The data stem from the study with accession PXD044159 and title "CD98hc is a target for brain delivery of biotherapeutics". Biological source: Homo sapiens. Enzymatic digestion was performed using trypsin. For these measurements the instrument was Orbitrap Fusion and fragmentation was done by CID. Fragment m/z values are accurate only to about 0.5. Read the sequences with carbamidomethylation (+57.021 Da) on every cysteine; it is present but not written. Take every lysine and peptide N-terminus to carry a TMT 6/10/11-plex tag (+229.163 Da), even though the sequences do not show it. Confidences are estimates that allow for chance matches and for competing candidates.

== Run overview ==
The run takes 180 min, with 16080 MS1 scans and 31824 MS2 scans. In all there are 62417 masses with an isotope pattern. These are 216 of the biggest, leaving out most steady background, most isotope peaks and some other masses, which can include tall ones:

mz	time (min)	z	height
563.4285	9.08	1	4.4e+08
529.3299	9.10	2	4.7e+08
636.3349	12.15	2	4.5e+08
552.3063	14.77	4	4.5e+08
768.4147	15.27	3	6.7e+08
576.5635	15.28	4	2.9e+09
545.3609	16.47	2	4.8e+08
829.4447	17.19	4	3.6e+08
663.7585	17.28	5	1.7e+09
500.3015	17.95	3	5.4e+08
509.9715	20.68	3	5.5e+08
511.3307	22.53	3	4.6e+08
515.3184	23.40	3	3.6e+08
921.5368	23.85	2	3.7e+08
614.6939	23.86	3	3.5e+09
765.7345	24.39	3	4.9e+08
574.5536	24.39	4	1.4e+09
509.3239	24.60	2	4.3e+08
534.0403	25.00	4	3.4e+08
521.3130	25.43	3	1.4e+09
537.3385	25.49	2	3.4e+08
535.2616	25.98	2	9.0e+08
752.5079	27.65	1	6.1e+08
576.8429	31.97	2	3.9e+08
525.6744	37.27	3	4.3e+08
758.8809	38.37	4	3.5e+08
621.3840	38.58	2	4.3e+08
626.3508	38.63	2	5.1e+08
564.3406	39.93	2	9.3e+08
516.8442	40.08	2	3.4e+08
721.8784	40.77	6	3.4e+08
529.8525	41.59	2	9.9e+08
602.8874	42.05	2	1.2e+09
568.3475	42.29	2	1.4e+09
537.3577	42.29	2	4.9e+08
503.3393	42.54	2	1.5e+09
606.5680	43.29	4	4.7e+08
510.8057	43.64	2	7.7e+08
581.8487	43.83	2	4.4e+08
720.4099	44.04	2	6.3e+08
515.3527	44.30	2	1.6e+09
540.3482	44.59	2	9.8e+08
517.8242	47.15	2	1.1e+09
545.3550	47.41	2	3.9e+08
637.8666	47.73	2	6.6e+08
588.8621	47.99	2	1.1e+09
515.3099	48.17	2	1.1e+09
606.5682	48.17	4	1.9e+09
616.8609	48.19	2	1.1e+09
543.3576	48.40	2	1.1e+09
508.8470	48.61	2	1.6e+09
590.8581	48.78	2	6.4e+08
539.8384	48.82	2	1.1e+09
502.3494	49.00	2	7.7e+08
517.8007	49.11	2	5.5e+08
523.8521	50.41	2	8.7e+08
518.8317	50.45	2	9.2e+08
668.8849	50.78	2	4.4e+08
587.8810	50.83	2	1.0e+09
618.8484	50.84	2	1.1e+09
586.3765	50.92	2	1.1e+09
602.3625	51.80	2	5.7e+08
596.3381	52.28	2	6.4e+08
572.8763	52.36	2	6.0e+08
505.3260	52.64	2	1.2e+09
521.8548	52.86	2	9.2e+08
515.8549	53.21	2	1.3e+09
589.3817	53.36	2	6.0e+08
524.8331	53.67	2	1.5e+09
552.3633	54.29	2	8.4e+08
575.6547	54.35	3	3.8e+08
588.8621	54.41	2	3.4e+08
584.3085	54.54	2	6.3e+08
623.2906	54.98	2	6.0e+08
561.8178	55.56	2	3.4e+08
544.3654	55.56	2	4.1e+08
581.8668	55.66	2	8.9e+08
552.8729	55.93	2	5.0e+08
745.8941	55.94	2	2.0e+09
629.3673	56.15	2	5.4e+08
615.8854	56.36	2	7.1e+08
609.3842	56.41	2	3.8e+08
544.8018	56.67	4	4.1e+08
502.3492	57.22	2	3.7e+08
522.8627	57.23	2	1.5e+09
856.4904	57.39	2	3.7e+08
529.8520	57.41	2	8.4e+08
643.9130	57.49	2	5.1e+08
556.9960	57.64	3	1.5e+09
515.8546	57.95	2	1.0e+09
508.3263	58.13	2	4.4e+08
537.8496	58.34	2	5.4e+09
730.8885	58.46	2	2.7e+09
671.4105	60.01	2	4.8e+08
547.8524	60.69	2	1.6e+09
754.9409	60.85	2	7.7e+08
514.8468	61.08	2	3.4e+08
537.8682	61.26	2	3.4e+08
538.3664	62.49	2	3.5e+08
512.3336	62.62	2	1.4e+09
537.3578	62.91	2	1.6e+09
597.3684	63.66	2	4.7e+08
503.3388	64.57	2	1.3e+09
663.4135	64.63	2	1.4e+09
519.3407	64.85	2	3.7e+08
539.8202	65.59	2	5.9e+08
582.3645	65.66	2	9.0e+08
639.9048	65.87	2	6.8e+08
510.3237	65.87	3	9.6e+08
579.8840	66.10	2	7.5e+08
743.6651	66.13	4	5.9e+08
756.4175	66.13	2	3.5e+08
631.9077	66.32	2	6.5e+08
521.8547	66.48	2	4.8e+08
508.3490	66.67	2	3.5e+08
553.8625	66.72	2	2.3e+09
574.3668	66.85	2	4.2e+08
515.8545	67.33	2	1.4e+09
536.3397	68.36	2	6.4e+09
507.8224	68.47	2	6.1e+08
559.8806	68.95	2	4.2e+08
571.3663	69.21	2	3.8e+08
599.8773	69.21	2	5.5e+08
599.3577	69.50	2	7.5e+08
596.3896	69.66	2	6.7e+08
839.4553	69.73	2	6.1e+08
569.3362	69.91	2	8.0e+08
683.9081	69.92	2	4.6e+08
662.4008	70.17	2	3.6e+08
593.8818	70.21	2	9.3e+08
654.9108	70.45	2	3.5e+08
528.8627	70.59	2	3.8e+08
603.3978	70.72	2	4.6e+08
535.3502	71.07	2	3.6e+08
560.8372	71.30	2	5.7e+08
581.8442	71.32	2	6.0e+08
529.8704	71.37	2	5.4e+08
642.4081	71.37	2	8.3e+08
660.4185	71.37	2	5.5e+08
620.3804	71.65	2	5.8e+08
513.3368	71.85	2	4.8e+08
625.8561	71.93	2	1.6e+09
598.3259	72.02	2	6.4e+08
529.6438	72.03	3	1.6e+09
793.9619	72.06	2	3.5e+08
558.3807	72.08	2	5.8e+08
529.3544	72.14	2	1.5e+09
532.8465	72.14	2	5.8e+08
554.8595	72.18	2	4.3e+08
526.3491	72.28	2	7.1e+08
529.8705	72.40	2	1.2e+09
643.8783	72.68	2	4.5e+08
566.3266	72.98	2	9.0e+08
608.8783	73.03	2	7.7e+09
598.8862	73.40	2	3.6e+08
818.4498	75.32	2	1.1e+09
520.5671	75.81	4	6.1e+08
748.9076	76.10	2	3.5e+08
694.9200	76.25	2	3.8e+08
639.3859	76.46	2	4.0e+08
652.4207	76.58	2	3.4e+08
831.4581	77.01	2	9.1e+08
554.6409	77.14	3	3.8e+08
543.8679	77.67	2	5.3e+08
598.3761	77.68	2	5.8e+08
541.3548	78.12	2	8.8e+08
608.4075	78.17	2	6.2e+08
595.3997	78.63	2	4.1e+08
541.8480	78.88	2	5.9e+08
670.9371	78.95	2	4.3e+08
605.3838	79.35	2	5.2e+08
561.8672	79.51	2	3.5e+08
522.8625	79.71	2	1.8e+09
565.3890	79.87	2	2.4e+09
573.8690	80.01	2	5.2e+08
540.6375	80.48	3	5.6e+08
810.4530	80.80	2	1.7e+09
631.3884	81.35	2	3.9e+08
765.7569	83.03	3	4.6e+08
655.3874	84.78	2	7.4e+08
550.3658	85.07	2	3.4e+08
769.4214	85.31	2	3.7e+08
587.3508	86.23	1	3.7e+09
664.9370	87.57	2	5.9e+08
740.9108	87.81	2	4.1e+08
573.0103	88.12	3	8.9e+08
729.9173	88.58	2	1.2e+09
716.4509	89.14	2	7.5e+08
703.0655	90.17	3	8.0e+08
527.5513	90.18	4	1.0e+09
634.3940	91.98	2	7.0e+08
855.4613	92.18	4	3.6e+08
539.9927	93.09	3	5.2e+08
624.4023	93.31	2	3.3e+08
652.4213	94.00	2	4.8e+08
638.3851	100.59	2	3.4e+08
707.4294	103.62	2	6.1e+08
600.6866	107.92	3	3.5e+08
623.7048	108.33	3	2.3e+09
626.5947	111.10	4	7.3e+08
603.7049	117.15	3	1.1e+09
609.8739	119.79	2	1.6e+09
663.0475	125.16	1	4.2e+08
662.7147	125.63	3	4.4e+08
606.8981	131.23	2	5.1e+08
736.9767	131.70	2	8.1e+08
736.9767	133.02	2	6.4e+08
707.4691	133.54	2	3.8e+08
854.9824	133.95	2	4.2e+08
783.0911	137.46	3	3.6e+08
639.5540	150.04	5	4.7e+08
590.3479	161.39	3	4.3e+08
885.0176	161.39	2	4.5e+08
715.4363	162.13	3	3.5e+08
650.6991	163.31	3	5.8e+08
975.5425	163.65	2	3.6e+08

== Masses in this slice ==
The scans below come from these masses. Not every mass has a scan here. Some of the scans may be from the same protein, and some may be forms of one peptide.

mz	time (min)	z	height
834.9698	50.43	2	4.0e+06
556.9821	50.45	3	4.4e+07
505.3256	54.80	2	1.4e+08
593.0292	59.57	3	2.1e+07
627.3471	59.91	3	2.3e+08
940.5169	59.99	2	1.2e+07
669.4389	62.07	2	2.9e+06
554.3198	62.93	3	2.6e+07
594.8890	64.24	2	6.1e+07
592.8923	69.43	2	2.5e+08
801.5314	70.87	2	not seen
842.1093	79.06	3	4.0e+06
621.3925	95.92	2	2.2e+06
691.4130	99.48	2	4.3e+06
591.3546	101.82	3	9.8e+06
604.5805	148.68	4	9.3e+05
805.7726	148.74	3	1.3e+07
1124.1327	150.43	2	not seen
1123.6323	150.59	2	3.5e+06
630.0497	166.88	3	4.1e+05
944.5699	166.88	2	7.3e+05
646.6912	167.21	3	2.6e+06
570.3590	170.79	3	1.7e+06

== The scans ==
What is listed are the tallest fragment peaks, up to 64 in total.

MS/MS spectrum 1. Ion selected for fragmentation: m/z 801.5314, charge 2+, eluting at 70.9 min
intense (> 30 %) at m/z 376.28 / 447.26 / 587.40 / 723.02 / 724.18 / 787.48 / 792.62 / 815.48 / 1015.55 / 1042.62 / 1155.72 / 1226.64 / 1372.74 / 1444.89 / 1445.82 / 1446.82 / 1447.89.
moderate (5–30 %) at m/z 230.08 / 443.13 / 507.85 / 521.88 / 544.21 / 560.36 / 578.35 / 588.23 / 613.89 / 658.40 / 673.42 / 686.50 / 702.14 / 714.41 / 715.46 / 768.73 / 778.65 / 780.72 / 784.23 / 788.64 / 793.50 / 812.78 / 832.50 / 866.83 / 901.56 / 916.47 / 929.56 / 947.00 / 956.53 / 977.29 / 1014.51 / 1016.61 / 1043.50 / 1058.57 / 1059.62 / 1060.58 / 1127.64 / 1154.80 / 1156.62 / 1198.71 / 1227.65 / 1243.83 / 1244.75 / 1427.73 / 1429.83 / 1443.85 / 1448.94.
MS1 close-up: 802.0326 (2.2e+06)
Peak annotations: 376.28 is y1, 447.26 is y2, 560.36 is y3, 673.42 is y4, 787.48 is y5, 916.47 is y6, 1015.55 is y7, 587.40 is b1, 686.50 is b2, 815.48 is b3, 929.56 is b4, 1042.62 is b5, 521.88 is b5^2+, 1155.72 is b6, 578.35 is b6^2+, 1226.64 is b7, 613.89 is b7^2+, 658.40 is a2, 901.56 is a4, 1198.71 is a7, 792.62 is parent-H2O^2+, 588.23 is b1 isotope, 788.64 is y5 isotope, 1016.61 is y7 isotope, 1043.50 is b5 isotope, 1156.62 is b6 isotope, 1227.65 is b7 isotope
Ranked matches:
1. KVENLIAK (99%)

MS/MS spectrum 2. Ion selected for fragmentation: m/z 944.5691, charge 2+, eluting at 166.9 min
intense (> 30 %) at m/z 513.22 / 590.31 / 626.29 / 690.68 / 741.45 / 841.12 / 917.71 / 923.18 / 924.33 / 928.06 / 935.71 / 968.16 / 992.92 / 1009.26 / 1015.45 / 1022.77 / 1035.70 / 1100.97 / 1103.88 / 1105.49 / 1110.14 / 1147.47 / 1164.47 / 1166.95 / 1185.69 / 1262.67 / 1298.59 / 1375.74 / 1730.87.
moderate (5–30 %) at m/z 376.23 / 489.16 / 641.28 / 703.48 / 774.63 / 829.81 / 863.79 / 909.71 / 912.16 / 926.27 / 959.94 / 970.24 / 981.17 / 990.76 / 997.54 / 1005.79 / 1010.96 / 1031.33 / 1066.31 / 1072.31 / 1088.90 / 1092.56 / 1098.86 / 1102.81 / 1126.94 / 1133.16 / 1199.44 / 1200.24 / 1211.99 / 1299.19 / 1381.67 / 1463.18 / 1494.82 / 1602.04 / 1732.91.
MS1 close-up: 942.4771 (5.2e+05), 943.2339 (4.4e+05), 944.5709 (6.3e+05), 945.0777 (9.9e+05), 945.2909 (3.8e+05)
Peak annotations: 376.23 is y1, 489.16 is y2, 590.31 is y3, 703.48 is y4, 774.63 is y5, 1147.47 is y8, 1262.67 is y9, 1375.74 is y10, 1602.04 is y12, 513.22 is b3, 626.29 is b4, 741.45 is b5, 1015.45 is b7, 1185.69 is b9, 1298.59 is b10, 997.54 is b7-H2O, 1381.67 is b11-H2O, 1494.82 is b12-H2O, 935.71 is parent-H2O^2+
Ranked matches:
1. GLLLDCNVALTLK (99%)

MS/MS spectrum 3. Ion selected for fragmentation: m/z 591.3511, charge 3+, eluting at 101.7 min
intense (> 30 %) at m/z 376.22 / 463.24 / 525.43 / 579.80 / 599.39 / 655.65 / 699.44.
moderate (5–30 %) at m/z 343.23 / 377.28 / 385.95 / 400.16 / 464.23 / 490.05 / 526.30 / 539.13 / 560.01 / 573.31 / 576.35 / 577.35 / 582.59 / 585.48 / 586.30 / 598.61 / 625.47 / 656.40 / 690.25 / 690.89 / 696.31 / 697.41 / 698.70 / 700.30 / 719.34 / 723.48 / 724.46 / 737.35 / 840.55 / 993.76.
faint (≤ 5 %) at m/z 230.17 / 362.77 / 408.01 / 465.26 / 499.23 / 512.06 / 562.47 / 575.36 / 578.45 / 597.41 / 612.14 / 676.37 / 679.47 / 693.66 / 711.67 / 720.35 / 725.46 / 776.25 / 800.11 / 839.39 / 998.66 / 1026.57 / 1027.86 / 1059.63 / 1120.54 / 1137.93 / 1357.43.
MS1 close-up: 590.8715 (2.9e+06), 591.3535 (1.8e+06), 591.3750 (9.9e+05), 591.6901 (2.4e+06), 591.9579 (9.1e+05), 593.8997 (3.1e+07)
Peak annotations: 376.22 is y1, 463.24 is y2, 576.35 is y3, 723.48 is y4, 539.13 is y8^2+, 400.16 is b2, 625.47 is b4, 696.31 is b5, 525.43 is b9^2+, 598.61 is b10^2+, 655.65 is b11^2+, 698.70 is b12^2+, 490.05 is b8^2+ or y7^2+, 585.48 is parent-H2O^3+, 377.28 is y1 isotope, 697.41 is b5 isotope
Ranked matches:
1. GIPQAPQGAFISK (99%)

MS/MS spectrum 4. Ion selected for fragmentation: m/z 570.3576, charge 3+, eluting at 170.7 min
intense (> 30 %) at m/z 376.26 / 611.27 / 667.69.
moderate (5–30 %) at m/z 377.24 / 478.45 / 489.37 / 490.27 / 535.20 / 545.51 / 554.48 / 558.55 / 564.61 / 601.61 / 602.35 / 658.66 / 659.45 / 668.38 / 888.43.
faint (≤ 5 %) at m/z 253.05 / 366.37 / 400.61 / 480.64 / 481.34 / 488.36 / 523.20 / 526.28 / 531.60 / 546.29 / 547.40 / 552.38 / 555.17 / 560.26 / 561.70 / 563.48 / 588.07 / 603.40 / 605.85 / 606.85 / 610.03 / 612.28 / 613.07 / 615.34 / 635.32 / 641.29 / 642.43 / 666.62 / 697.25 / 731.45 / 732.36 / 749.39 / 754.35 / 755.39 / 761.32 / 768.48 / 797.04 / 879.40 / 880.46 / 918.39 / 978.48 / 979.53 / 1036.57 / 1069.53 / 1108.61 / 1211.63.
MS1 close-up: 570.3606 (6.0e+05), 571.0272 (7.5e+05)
Peak annotations: 376.26 is y1, 489.37 is y2, 602.35 is y3, 554.48 is b6^2+, 611.27 is b7^2+, 667.69 is b8^2+, 545.51 is b6-H2O^2+, 658.66 is b8-H2O^2+, 564.61 is parent-H2O^3+, 377.24 is y1 isotope, 603.40 is y3 isotope
Ranked matches:
1. NDAGKYILK (80%)
2. something unlisted (20%)

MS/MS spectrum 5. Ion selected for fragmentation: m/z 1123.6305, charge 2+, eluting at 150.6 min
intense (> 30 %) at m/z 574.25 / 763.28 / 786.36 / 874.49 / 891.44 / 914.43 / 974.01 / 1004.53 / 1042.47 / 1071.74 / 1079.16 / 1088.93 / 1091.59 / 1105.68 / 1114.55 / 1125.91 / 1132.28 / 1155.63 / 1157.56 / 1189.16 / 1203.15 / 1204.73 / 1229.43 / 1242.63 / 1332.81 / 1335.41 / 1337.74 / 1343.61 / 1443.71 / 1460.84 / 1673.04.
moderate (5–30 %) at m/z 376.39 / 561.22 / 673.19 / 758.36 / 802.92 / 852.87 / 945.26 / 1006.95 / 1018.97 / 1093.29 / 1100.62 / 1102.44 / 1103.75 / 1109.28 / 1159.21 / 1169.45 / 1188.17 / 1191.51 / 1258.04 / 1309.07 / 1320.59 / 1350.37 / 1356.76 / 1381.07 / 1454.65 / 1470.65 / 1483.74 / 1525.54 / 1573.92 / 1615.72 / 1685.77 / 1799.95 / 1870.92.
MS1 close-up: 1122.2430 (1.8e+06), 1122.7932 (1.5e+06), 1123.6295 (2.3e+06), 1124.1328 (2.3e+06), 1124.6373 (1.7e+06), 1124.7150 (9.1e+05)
Peak annotations: 376.39 is y1, 561.22 is y3, 763.28 is y5, 891.44 is y6, 1004.53 is y7, 1091.59 is y8, 1204.73 is y9, 1332.81 is y10, 1460.84 is y11, 1573.92 is y12, 1673.04 is y13, 945.26 is y15^2+, 574.25 is b3, 673.19 is b4, 786.36 is b5, 914.43 is b6, 1042.47 is b7, 1155.63 is b8, 1242.63 is b9, 1483.74 is b11, 1685.77 is b13, 1799.95 is b14, 1870.92 is b15, 1337.74 is b10-H2O, 758.36 is a5, 1114.55 is parent-H2O^2+
Ranked matches:
1. QTDVLQQLSIQMANAK (99%)

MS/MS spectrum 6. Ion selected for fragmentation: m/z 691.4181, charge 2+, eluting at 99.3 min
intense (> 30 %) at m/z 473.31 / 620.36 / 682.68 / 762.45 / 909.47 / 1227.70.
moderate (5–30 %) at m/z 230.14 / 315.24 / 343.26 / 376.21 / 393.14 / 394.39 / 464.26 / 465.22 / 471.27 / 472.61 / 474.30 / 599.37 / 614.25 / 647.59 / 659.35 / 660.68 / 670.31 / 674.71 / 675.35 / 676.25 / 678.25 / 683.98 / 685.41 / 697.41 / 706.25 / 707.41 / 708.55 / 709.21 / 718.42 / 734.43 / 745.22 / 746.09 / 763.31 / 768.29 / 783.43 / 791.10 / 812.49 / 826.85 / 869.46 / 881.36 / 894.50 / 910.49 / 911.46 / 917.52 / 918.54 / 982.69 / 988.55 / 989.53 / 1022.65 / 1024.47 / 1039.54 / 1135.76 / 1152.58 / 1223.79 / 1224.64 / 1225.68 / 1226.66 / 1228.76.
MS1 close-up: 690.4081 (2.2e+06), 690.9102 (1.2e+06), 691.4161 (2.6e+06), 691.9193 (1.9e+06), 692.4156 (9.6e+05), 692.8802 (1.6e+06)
Peak annotations: 376.21 is y1, 473.31 is y2, 620.36 is y3, 783.43 is y4, 911.46 is y5, 1039.54 is y6, 343.26 is b1, 471.27 is b2, 599.37 is b3, 762.45 is b4, 909.47 is b5, 894.50 is y5-NH3, 988.55 is b6-H2O, 315.24 is a1, 734.43 is a4, 682.68 is parent-H2O^2+, 474.30 is y2 isotope, 763.31 is b4 isotope, 910.49 is b5 isotope
Ranked matches:
1. LQQYFPK (99%)

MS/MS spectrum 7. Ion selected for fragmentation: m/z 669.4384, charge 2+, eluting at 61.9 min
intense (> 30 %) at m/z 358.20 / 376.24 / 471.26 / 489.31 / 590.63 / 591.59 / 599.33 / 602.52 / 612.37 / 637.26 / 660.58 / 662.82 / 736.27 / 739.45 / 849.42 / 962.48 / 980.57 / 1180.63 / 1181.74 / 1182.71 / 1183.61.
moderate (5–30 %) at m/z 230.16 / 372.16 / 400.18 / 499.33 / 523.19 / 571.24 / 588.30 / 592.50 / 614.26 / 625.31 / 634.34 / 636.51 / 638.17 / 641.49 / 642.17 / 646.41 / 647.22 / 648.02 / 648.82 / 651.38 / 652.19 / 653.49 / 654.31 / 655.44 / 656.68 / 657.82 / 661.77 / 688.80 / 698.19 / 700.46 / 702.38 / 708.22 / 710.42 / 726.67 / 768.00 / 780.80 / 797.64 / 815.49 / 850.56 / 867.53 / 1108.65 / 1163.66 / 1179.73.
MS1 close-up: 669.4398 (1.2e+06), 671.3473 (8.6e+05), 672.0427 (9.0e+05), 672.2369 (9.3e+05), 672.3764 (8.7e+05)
Peak annotations: 376.24 is y1, 489.31 is y2, 602.52 is y3, 739.45 is y4, 867.53 is y5, 980.57 is y6, 358.20 is b1, 471.26 is b2, 599.33 is b3, 736.27 is b4, 849.42 is b5, 962.48 is b6, 571.24 is a3, 660.58 is parent-H2O^2+, 850.56 is b5 isotope
Ranked matches:
1. QLQHLLK (99%)

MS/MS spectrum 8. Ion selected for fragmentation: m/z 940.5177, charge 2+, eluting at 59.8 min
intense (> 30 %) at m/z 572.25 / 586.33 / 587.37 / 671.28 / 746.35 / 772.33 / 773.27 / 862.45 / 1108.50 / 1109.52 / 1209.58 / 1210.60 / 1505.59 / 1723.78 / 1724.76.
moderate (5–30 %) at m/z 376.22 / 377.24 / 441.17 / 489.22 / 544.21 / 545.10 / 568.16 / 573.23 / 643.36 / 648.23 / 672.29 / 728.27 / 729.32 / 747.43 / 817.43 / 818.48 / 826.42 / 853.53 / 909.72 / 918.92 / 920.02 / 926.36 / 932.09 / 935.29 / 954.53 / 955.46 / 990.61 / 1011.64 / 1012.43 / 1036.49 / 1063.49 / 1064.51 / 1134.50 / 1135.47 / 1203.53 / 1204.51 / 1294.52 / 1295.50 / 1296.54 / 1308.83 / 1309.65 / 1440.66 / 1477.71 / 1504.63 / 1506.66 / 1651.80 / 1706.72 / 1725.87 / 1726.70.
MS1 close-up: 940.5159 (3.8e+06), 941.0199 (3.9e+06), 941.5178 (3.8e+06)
Peak annotations: 376.22 is y1, 489.22 is y2, 586.33 is y3, 746.35 is y4, 817.43 is y5, 954.53 is y6, 1011.64 is y7, 1108.50 is y8, 1209.58 is y9, 1308.83 is y10, 441.17 is b2, 572.25 is b3, 671.28 is b4, 772.33 is b5, 926.36 is b7, 1063.49 is b8, 1134.50 is b9, 1294.52 is b10, 1504.63 is b12, 728.27 is y4-H2O, 544.21 is a3, 643.36 is a4, 573.23 is b3 isotope, 672.29 is b4 isotope
Ranked matches:
1. PNMVTPGHACPIK (99%)

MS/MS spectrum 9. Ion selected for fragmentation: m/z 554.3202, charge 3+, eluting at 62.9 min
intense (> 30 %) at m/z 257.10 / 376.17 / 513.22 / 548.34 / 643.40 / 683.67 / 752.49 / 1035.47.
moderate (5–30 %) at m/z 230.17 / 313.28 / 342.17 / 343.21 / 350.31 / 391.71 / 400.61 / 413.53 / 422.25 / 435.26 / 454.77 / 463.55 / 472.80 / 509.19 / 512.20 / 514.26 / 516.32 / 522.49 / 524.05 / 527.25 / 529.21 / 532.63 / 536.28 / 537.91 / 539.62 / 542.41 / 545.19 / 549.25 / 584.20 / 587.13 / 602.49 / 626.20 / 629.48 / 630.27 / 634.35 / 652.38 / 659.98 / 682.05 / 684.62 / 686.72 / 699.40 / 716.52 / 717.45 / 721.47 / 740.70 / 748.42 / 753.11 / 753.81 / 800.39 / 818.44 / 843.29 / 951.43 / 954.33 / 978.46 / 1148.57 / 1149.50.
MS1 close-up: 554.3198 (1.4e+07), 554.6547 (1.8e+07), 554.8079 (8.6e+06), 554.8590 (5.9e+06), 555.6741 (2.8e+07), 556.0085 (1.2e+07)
Peak annotations: 376.17 is y1, 513.22 is y2, 257.10 is y2^2+, 626.20 is y3, 342.17 is y4^2+, 843.29 is y5, 422.25 is y5^2+, 472.80 is y6^2+, 516.32 is y7^2+, 659.98 is y10^2+, 529.21 is b3, 717.45 is b5, 818.44 is b6, 978.46 is b7, 1035.47 is b8, 1148.57 is b9, 643.40 is b10^2+, 699.40 is b5-H2O, 350.31 is b5-H2O^2+, 800.39 is b6-H2O, 509.19 is b8-H2O^2+, 634.35 is b10-H2O^2+, 548.34 is parent-H2O^3+, 514.26 is y2 isotope, 1149.50 is b9 isotope
Ranked matches:
1. LSVTSTCGLHK (99%)

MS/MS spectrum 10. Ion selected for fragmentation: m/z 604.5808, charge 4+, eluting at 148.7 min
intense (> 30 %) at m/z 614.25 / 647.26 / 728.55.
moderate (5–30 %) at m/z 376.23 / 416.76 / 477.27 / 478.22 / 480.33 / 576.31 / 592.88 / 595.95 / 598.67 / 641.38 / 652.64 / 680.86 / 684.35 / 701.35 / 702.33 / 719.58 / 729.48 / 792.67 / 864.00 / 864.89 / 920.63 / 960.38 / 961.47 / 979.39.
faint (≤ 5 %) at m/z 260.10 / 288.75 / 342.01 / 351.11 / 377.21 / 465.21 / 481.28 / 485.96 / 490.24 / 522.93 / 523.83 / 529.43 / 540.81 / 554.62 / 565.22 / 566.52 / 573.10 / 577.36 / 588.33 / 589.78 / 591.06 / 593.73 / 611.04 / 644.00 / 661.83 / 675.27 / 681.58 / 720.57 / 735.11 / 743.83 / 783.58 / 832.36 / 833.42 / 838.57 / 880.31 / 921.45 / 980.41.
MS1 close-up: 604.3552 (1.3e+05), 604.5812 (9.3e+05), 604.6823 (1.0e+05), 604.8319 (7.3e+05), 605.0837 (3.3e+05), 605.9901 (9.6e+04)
Peak annotations: 376.23 is y1, 477.27 is y2, 576.31 is y3, 598.67 is y9^2+, 728.55 is y11^2+, 588.33 is b4, 701.35 is b5, 832.36 is b6, 416.76 is b6^2+, 960.38 is b7, 864.00 is b14^2+, 920.63 is b15^2+, 719.58 is y11-H2O^2+, 377.21 is y1 isotope, 478.22 is y2 isotope, 577.36 is y3 isotope, 702.33 is b5 isotope, 961.47 is b7 isotope
Ranked matches:
1. DAATIMQPYFTSNGLVTK (90%)

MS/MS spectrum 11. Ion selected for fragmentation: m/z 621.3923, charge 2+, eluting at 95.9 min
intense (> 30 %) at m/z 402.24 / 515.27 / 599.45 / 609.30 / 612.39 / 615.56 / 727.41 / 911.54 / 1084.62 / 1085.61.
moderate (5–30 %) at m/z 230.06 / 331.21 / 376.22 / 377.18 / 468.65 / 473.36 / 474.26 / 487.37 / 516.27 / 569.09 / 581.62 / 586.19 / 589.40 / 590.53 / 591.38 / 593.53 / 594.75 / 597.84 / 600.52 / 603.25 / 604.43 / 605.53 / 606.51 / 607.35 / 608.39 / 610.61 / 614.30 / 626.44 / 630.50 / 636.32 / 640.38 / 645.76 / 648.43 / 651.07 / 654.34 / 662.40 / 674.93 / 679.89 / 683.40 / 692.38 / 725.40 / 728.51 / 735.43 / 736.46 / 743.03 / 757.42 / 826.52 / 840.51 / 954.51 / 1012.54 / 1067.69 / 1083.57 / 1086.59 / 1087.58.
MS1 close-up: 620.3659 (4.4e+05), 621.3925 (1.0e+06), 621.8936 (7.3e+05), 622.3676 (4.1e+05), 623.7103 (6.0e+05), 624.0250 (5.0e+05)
Peak annotations: 630.50 is y5, 727.41 is y6, 840.51 is y7, 911.54 is y8, 331.21 is b1, 402.24 is b2, 515.27 is b3, 725.40 is b5, 826.52 is b6, 954.51 is b7, 1067.69 is b8, 487.37 is a3, 516.27 is b3 isotope, 728.51 is y6 isotope
Ranked matches:
1. TALPLTQLR (99%)

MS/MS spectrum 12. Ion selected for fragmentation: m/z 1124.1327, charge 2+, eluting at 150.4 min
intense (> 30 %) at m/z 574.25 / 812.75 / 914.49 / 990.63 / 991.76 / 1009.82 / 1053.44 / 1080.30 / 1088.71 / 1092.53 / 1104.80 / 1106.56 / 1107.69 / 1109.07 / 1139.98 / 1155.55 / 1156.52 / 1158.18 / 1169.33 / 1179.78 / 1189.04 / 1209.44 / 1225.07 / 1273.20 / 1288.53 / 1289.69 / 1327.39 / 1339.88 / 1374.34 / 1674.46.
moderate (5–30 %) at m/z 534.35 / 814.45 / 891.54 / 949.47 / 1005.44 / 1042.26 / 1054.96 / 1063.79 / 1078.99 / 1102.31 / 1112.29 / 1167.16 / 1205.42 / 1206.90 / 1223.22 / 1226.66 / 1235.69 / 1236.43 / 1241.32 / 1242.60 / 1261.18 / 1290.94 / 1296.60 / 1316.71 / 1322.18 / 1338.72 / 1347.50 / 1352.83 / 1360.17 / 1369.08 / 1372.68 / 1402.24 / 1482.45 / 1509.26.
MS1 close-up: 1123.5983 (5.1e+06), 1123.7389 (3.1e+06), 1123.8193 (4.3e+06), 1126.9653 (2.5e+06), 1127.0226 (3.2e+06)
Peak annotations: none
Ranked matches: no reliable match

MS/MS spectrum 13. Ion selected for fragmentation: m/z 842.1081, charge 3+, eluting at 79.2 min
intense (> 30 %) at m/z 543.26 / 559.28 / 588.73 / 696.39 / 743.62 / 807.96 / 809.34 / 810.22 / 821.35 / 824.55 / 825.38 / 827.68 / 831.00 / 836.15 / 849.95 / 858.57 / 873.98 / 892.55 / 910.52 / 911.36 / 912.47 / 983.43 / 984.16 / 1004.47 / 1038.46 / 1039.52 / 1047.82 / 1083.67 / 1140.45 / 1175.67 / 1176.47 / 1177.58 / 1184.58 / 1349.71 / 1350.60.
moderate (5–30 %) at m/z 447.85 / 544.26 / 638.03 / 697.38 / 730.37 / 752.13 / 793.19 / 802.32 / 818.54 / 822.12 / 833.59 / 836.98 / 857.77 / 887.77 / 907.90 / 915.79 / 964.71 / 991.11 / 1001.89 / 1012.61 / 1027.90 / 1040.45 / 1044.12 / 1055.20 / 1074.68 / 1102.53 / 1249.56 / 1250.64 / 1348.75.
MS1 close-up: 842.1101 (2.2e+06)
Peak annotations: 559.28 is y5, 696.39 is y6, 809.34 is y7, 910.52 is y8, 1039.52 is y9, 1176.47 is y10, 588.73 is y10^2+, 1083.67 is y19^2+, 543.26 is b3, 1102.53 is b8, 1249.56 is b9, 1348.75 is b10, 743.62 is b11^2+, 807.96 is b12^2+, 858.57 is b13^2+, 983.43 is b15^2+, 1140.45 is b18^2+, 1175.67 is b19^2+, 1047.82 is b16^2+ or y18^2+, 836.15 is parent-H2O^3+, 697.38 is y6 isotope, 810.22 is y7 isotope, 911.36 is y8 isotope, 1040.45 is y9 isotope, 1177.58 is y10 isotope
Ranked matches:
1. EAIVNSCVFVHQ(deam)TLHQANAR (70%)
2. EAIVNSCVFVHQTLHQANAR picked at isotope +1 (10%)
3. something unlisted (20%)

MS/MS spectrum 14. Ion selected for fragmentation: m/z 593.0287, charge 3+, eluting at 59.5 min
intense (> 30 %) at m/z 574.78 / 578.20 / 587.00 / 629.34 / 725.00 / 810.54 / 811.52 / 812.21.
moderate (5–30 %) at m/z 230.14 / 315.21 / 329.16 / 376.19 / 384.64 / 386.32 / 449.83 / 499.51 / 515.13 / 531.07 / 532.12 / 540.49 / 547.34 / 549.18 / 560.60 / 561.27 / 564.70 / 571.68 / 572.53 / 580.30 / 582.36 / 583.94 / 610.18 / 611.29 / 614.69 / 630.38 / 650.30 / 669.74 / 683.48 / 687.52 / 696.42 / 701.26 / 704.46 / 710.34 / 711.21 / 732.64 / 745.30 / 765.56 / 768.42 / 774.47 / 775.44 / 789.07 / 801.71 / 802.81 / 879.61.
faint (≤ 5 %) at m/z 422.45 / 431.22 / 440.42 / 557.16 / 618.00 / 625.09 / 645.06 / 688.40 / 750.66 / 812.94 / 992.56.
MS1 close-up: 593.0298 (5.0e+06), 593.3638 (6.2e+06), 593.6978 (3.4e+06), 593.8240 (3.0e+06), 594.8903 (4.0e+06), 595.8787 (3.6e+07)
Peak annotations: 449.83 is y7^2+, 725.00 is y12^2+, 329.16 is b1, 650.30 is b4, 376.19 is b5^2+, 879.61 is b6, 583.94 is b8^2+, 745.30 is b11^2+, 992.56 is b7-H2O, 574.78 is b8-H2O^2+, 587.00 is parent-H2O^3+
Ranked matches:
1. VIAHTQMRLLPLR (40%)
2. something unlisted (60%)

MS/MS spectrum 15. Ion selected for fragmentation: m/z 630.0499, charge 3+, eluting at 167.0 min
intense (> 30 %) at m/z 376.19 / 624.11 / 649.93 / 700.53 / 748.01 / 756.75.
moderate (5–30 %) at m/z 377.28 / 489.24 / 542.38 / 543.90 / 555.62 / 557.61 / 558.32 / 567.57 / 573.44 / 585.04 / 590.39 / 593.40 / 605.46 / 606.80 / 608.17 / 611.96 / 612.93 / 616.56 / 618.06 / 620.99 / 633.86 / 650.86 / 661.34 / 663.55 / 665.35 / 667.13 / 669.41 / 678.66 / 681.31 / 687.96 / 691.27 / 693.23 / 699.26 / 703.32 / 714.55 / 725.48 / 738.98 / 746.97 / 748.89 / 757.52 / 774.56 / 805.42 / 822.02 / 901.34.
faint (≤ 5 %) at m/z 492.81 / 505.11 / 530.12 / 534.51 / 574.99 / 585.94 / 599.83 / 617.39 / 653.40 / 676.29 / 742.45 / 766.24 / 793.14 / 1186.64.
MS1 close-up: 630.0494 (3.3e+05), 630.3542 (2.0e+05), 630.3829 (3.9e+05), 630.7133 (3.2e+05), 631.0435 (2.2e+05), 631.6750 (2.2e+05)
The same neutral mass as scan 2, at another charge and at about the same time. Shared peaks include that scan's y1, y2, y3, y4 and y5.
Peak annotations: 376.19 is y1, 489.24 is y2, 590.39 is y3, 703.32 is y4, 774.56 is y5, 901.34 is b6, 557.61 is b8^2+, 593.40 is b9^2+, 649.93 is b10^2+, 700.53 is b11^2+, 756.75 is b12^2+, 691.27 is b11-H2O^2+, 748.01 is b12-H2O^2+, 624.11 is parent-H2O^3+, 377.28 is y1 isotope
Ranked matches:
1. GLLLDCNVALTLK (99%)

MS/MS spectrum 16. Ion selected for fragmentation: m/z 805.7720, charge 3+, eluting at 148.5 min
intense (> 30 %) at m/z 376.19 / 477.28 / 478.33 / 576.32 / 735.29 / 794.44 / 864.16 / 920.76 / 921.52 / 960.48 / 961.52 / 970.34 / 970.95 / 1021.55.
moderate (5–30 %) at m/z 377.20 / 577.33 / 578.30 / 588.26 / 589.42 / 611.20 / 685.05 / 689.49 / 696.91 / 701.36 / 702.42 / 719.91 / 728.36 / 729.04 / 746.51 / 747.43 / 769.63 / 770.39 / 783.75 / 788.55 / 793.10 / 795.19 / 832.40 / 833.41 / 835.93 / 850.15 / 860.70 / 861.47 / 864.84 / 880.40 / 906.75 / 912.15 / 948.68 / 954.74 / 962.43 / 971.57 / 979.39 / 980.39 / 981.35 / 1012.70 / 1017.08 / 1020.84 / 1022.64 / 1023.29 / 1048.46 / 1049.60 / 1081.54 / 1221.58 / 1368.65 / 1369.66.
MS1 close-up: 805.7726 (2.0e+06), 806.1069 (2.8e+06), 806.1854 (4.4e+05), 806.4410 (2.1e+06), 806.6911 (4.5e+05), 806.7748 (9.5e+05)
The same neutral mass as scan 10, in a different charge state and at about the same time. Shared peaks include that scan's b6, b7, b14^2+, b15^2+, y1, y2, y3 and y11^2+.
Peak annotations: 376.19 is y1, 477.28 is y2, 576.32 is y3, 689.49 is y4, 746.51 is y5, 1048.46 is y8, 728.36 is y11^2+, 588.26 is b4, 701.36 is b5, 832.40 is b6, 960.48 is b7, 611.20 is b9^2+, 735.29 is b11^2+, 864.16 is b14^2+, 920.76 is b15^2+, 970.34 is b16^2+, 1020.84 is b17^2+, 769.63 is b12-H2O^2+, 377.20 is y1 isotope, 478.33 is y2 isotope, 577.33 is y3 isotope, 747.43 is y5 isotope
Ranked matches:
1. DAATIMQPYFTSNGLVTK (99%)

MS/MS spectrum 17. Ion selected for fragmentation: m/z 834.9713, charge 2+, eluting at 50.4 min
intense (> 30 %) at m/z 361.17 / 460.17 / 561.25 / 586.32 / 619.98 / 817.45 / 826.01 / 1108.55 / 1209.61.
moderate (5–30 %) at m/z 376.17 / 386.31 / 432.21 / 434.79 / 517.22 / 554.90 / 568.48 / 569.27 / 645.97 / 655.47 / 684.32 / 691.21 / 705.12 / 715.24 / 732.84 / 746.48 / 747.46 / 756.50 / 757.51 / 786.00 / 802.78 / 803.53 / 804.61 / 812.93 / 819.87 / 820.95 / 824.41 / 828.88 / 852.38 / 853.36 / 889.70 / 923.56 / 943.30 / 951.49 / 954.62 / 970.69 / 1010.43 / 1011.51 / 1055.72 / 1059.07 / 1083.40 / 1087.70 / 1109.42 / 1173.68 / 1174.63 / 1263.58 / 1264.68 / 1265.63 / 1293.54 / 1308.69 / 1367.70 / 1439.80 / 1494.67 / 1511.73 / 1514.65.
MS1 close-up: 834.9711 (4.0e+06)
Against scan 8, this peptide measures about 211.09 Da lighter. The peaks in common include that scan's y3, y4, y5, y6, y7, y8, y9 and y10. Moved by the same mass: scan 8's b3 to 361.17 (b1 here), b4 to 460.17 (b2 here), b5 to 561.25 (b3 here), b7 to 715.24 (b5 here), b8 to 852.38 (b6 here).
Peak annotations: 376.17 is y1, 586.32 is y3, 746.48 is y4, 817.45 is y5, 954.62 is y6, 1011.51 is y7, 1108.55 is y8, 554.90 is y8^2+, 1209.61 is y9, 1308.69 is y10, 361.17 is b1, 460.17 is b2, 561.25 is b3, 715.24 is b5, 852.38 is b6, 923.56 is b7, 1083.40 is b8, 1293.54 is b10, 645.97 is y10-H2O^2+, 432.21 is a2, 824.41 is a6, 1265.63 is a10, 826.01 is parent-H2O^2+, 747.46 is y4 isotope, 853.36 is b6 isotope, 1109.42 is y8 isotope
Ranked matches:
1. MVTPGHACPIK (99%)

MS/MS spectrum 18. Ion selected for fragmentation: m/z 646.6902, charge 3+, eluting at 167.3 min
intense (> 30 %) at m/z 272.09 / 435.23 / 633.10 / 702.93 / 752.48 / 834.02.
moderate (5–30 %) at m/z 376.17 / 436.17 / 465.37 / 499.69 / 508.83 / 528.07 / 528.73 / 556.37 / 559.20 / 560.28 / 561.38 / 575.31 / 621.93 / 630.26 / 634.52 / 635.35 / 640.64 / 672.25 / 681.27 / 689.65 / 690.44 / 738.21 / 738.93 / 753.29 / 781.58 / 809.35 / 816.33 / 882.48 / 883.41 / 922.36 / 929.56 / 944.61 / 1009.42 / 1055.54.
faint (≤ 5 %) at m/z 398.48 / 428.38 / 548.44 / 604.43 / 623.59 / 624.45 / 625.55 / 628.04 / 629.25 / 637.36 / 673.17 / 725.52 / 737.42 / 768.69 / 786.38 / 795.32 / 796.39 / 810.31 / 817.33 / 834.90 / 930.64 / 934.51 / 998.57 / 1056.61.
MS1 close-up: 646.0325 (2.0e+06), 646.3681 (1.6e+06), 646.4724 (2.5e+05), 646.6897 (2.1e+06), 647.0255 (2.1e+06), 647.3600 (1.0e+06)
Peak annotations: 272.09 is y2, 435.23 is y3, 681.27 is y5, 809.35 is y6, 922.36 is y7, 1009.42 is y8, 816.33 is b6, 929.56 is b7, 465.37 is b7^2+, 508.83 is b8^2+, 702.93 is b11^2+, 752.48 is b12^2+, 834.02 is b13^2+, 882.48 is b14^2+, 499.69 is b8-H2O^2+, 556.37 is b9-H2O^2+, 640.64 is parent-H2O^3+, 436.17 is y3 isotope, 810.31 is y6 isotope, 817.33 is b6 isotope, 930.64 is b7 isotope
Ranked matches:
1. SLSDALISLQM(ox)VYPR (99%)

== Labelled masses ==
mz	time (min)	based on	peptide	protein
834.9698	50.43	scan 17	MVTPGHACPIK	ALDOC
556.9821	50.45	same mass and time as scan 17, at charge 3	MVTPGHACPIK	ALDOC
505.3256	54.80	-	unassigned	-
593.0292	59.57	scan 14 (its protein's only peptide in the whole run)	VIAHTQMRLLPLR (only a guess)	RPL3, if the peptide is right (rests on one peptide)
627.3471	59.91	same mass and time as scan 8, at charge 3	PNMVTPGHACPIK	ALDOC
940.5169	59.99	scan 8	PNMVTPGHACPIK	ALDOC
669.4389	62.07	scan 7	QLQHLLK	ITPR3
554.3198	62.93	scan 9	LSVTSTCGLHK	LAMB1
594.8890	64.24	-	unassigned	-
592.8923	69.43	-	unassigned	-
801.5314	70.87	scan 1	KVENLIAK	LAMB1
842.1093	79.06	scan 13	EAIVNSCVFVHQ(deam)TLHQANAR (modification uncertain)	DYNC1H1
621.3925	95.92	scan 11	TALPLTQLR	DYNC1H1
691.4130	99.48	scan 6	LQQYFPK	USP48
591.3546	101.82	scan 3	GIPQAPQGAFISK	MMP24
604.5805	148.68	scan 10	DAATIMQPYFTSNGLVTK	DYNC1H1
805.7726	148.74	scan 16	DAATIMQPYFTSNGLVTK	DYNC1H1
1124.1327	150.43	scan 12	unassigned	-
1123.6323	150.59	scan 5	QTDVLQQLSIQMANAK	DYNC1H1
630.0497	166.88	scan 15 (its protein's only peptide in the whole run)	GLLLDCNVALTLK	ELMOD2 (rests on one peptide)
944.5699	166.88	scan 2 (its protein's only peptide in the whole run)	GLLLDCNVALTLK	ELMOD2 (rests on one peptide)
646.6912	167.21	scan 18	SLSDALISLQM(ox)VYPR	NCKAP1
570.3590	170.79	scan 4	NDAGKYILK (uncertain)	TTN, if the peptide is right

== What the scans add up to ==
- Scans 1 and 9: 2 peptides of Laminin subunit beta-1 (LAMB1, P07942). These scans cover residues 50-60 and 1700-1707 of its 1786 residues.
- Scans 5, 10, 11, 13 and 16: 4 peptides of Cytoplasmic dynein 1 heavy chain 1 (DYNC1H1, Q14204). These scans cover residues 1850-1865, 2418-2435, 3141-3160 and 4583-4591 of its 4646 residues.
- Scans 8 and 17: 2 peptides of Fructose-bisphosphate aldolase C (ALDOC, P09972). These scans cover residues 231-243 of its 364 residues.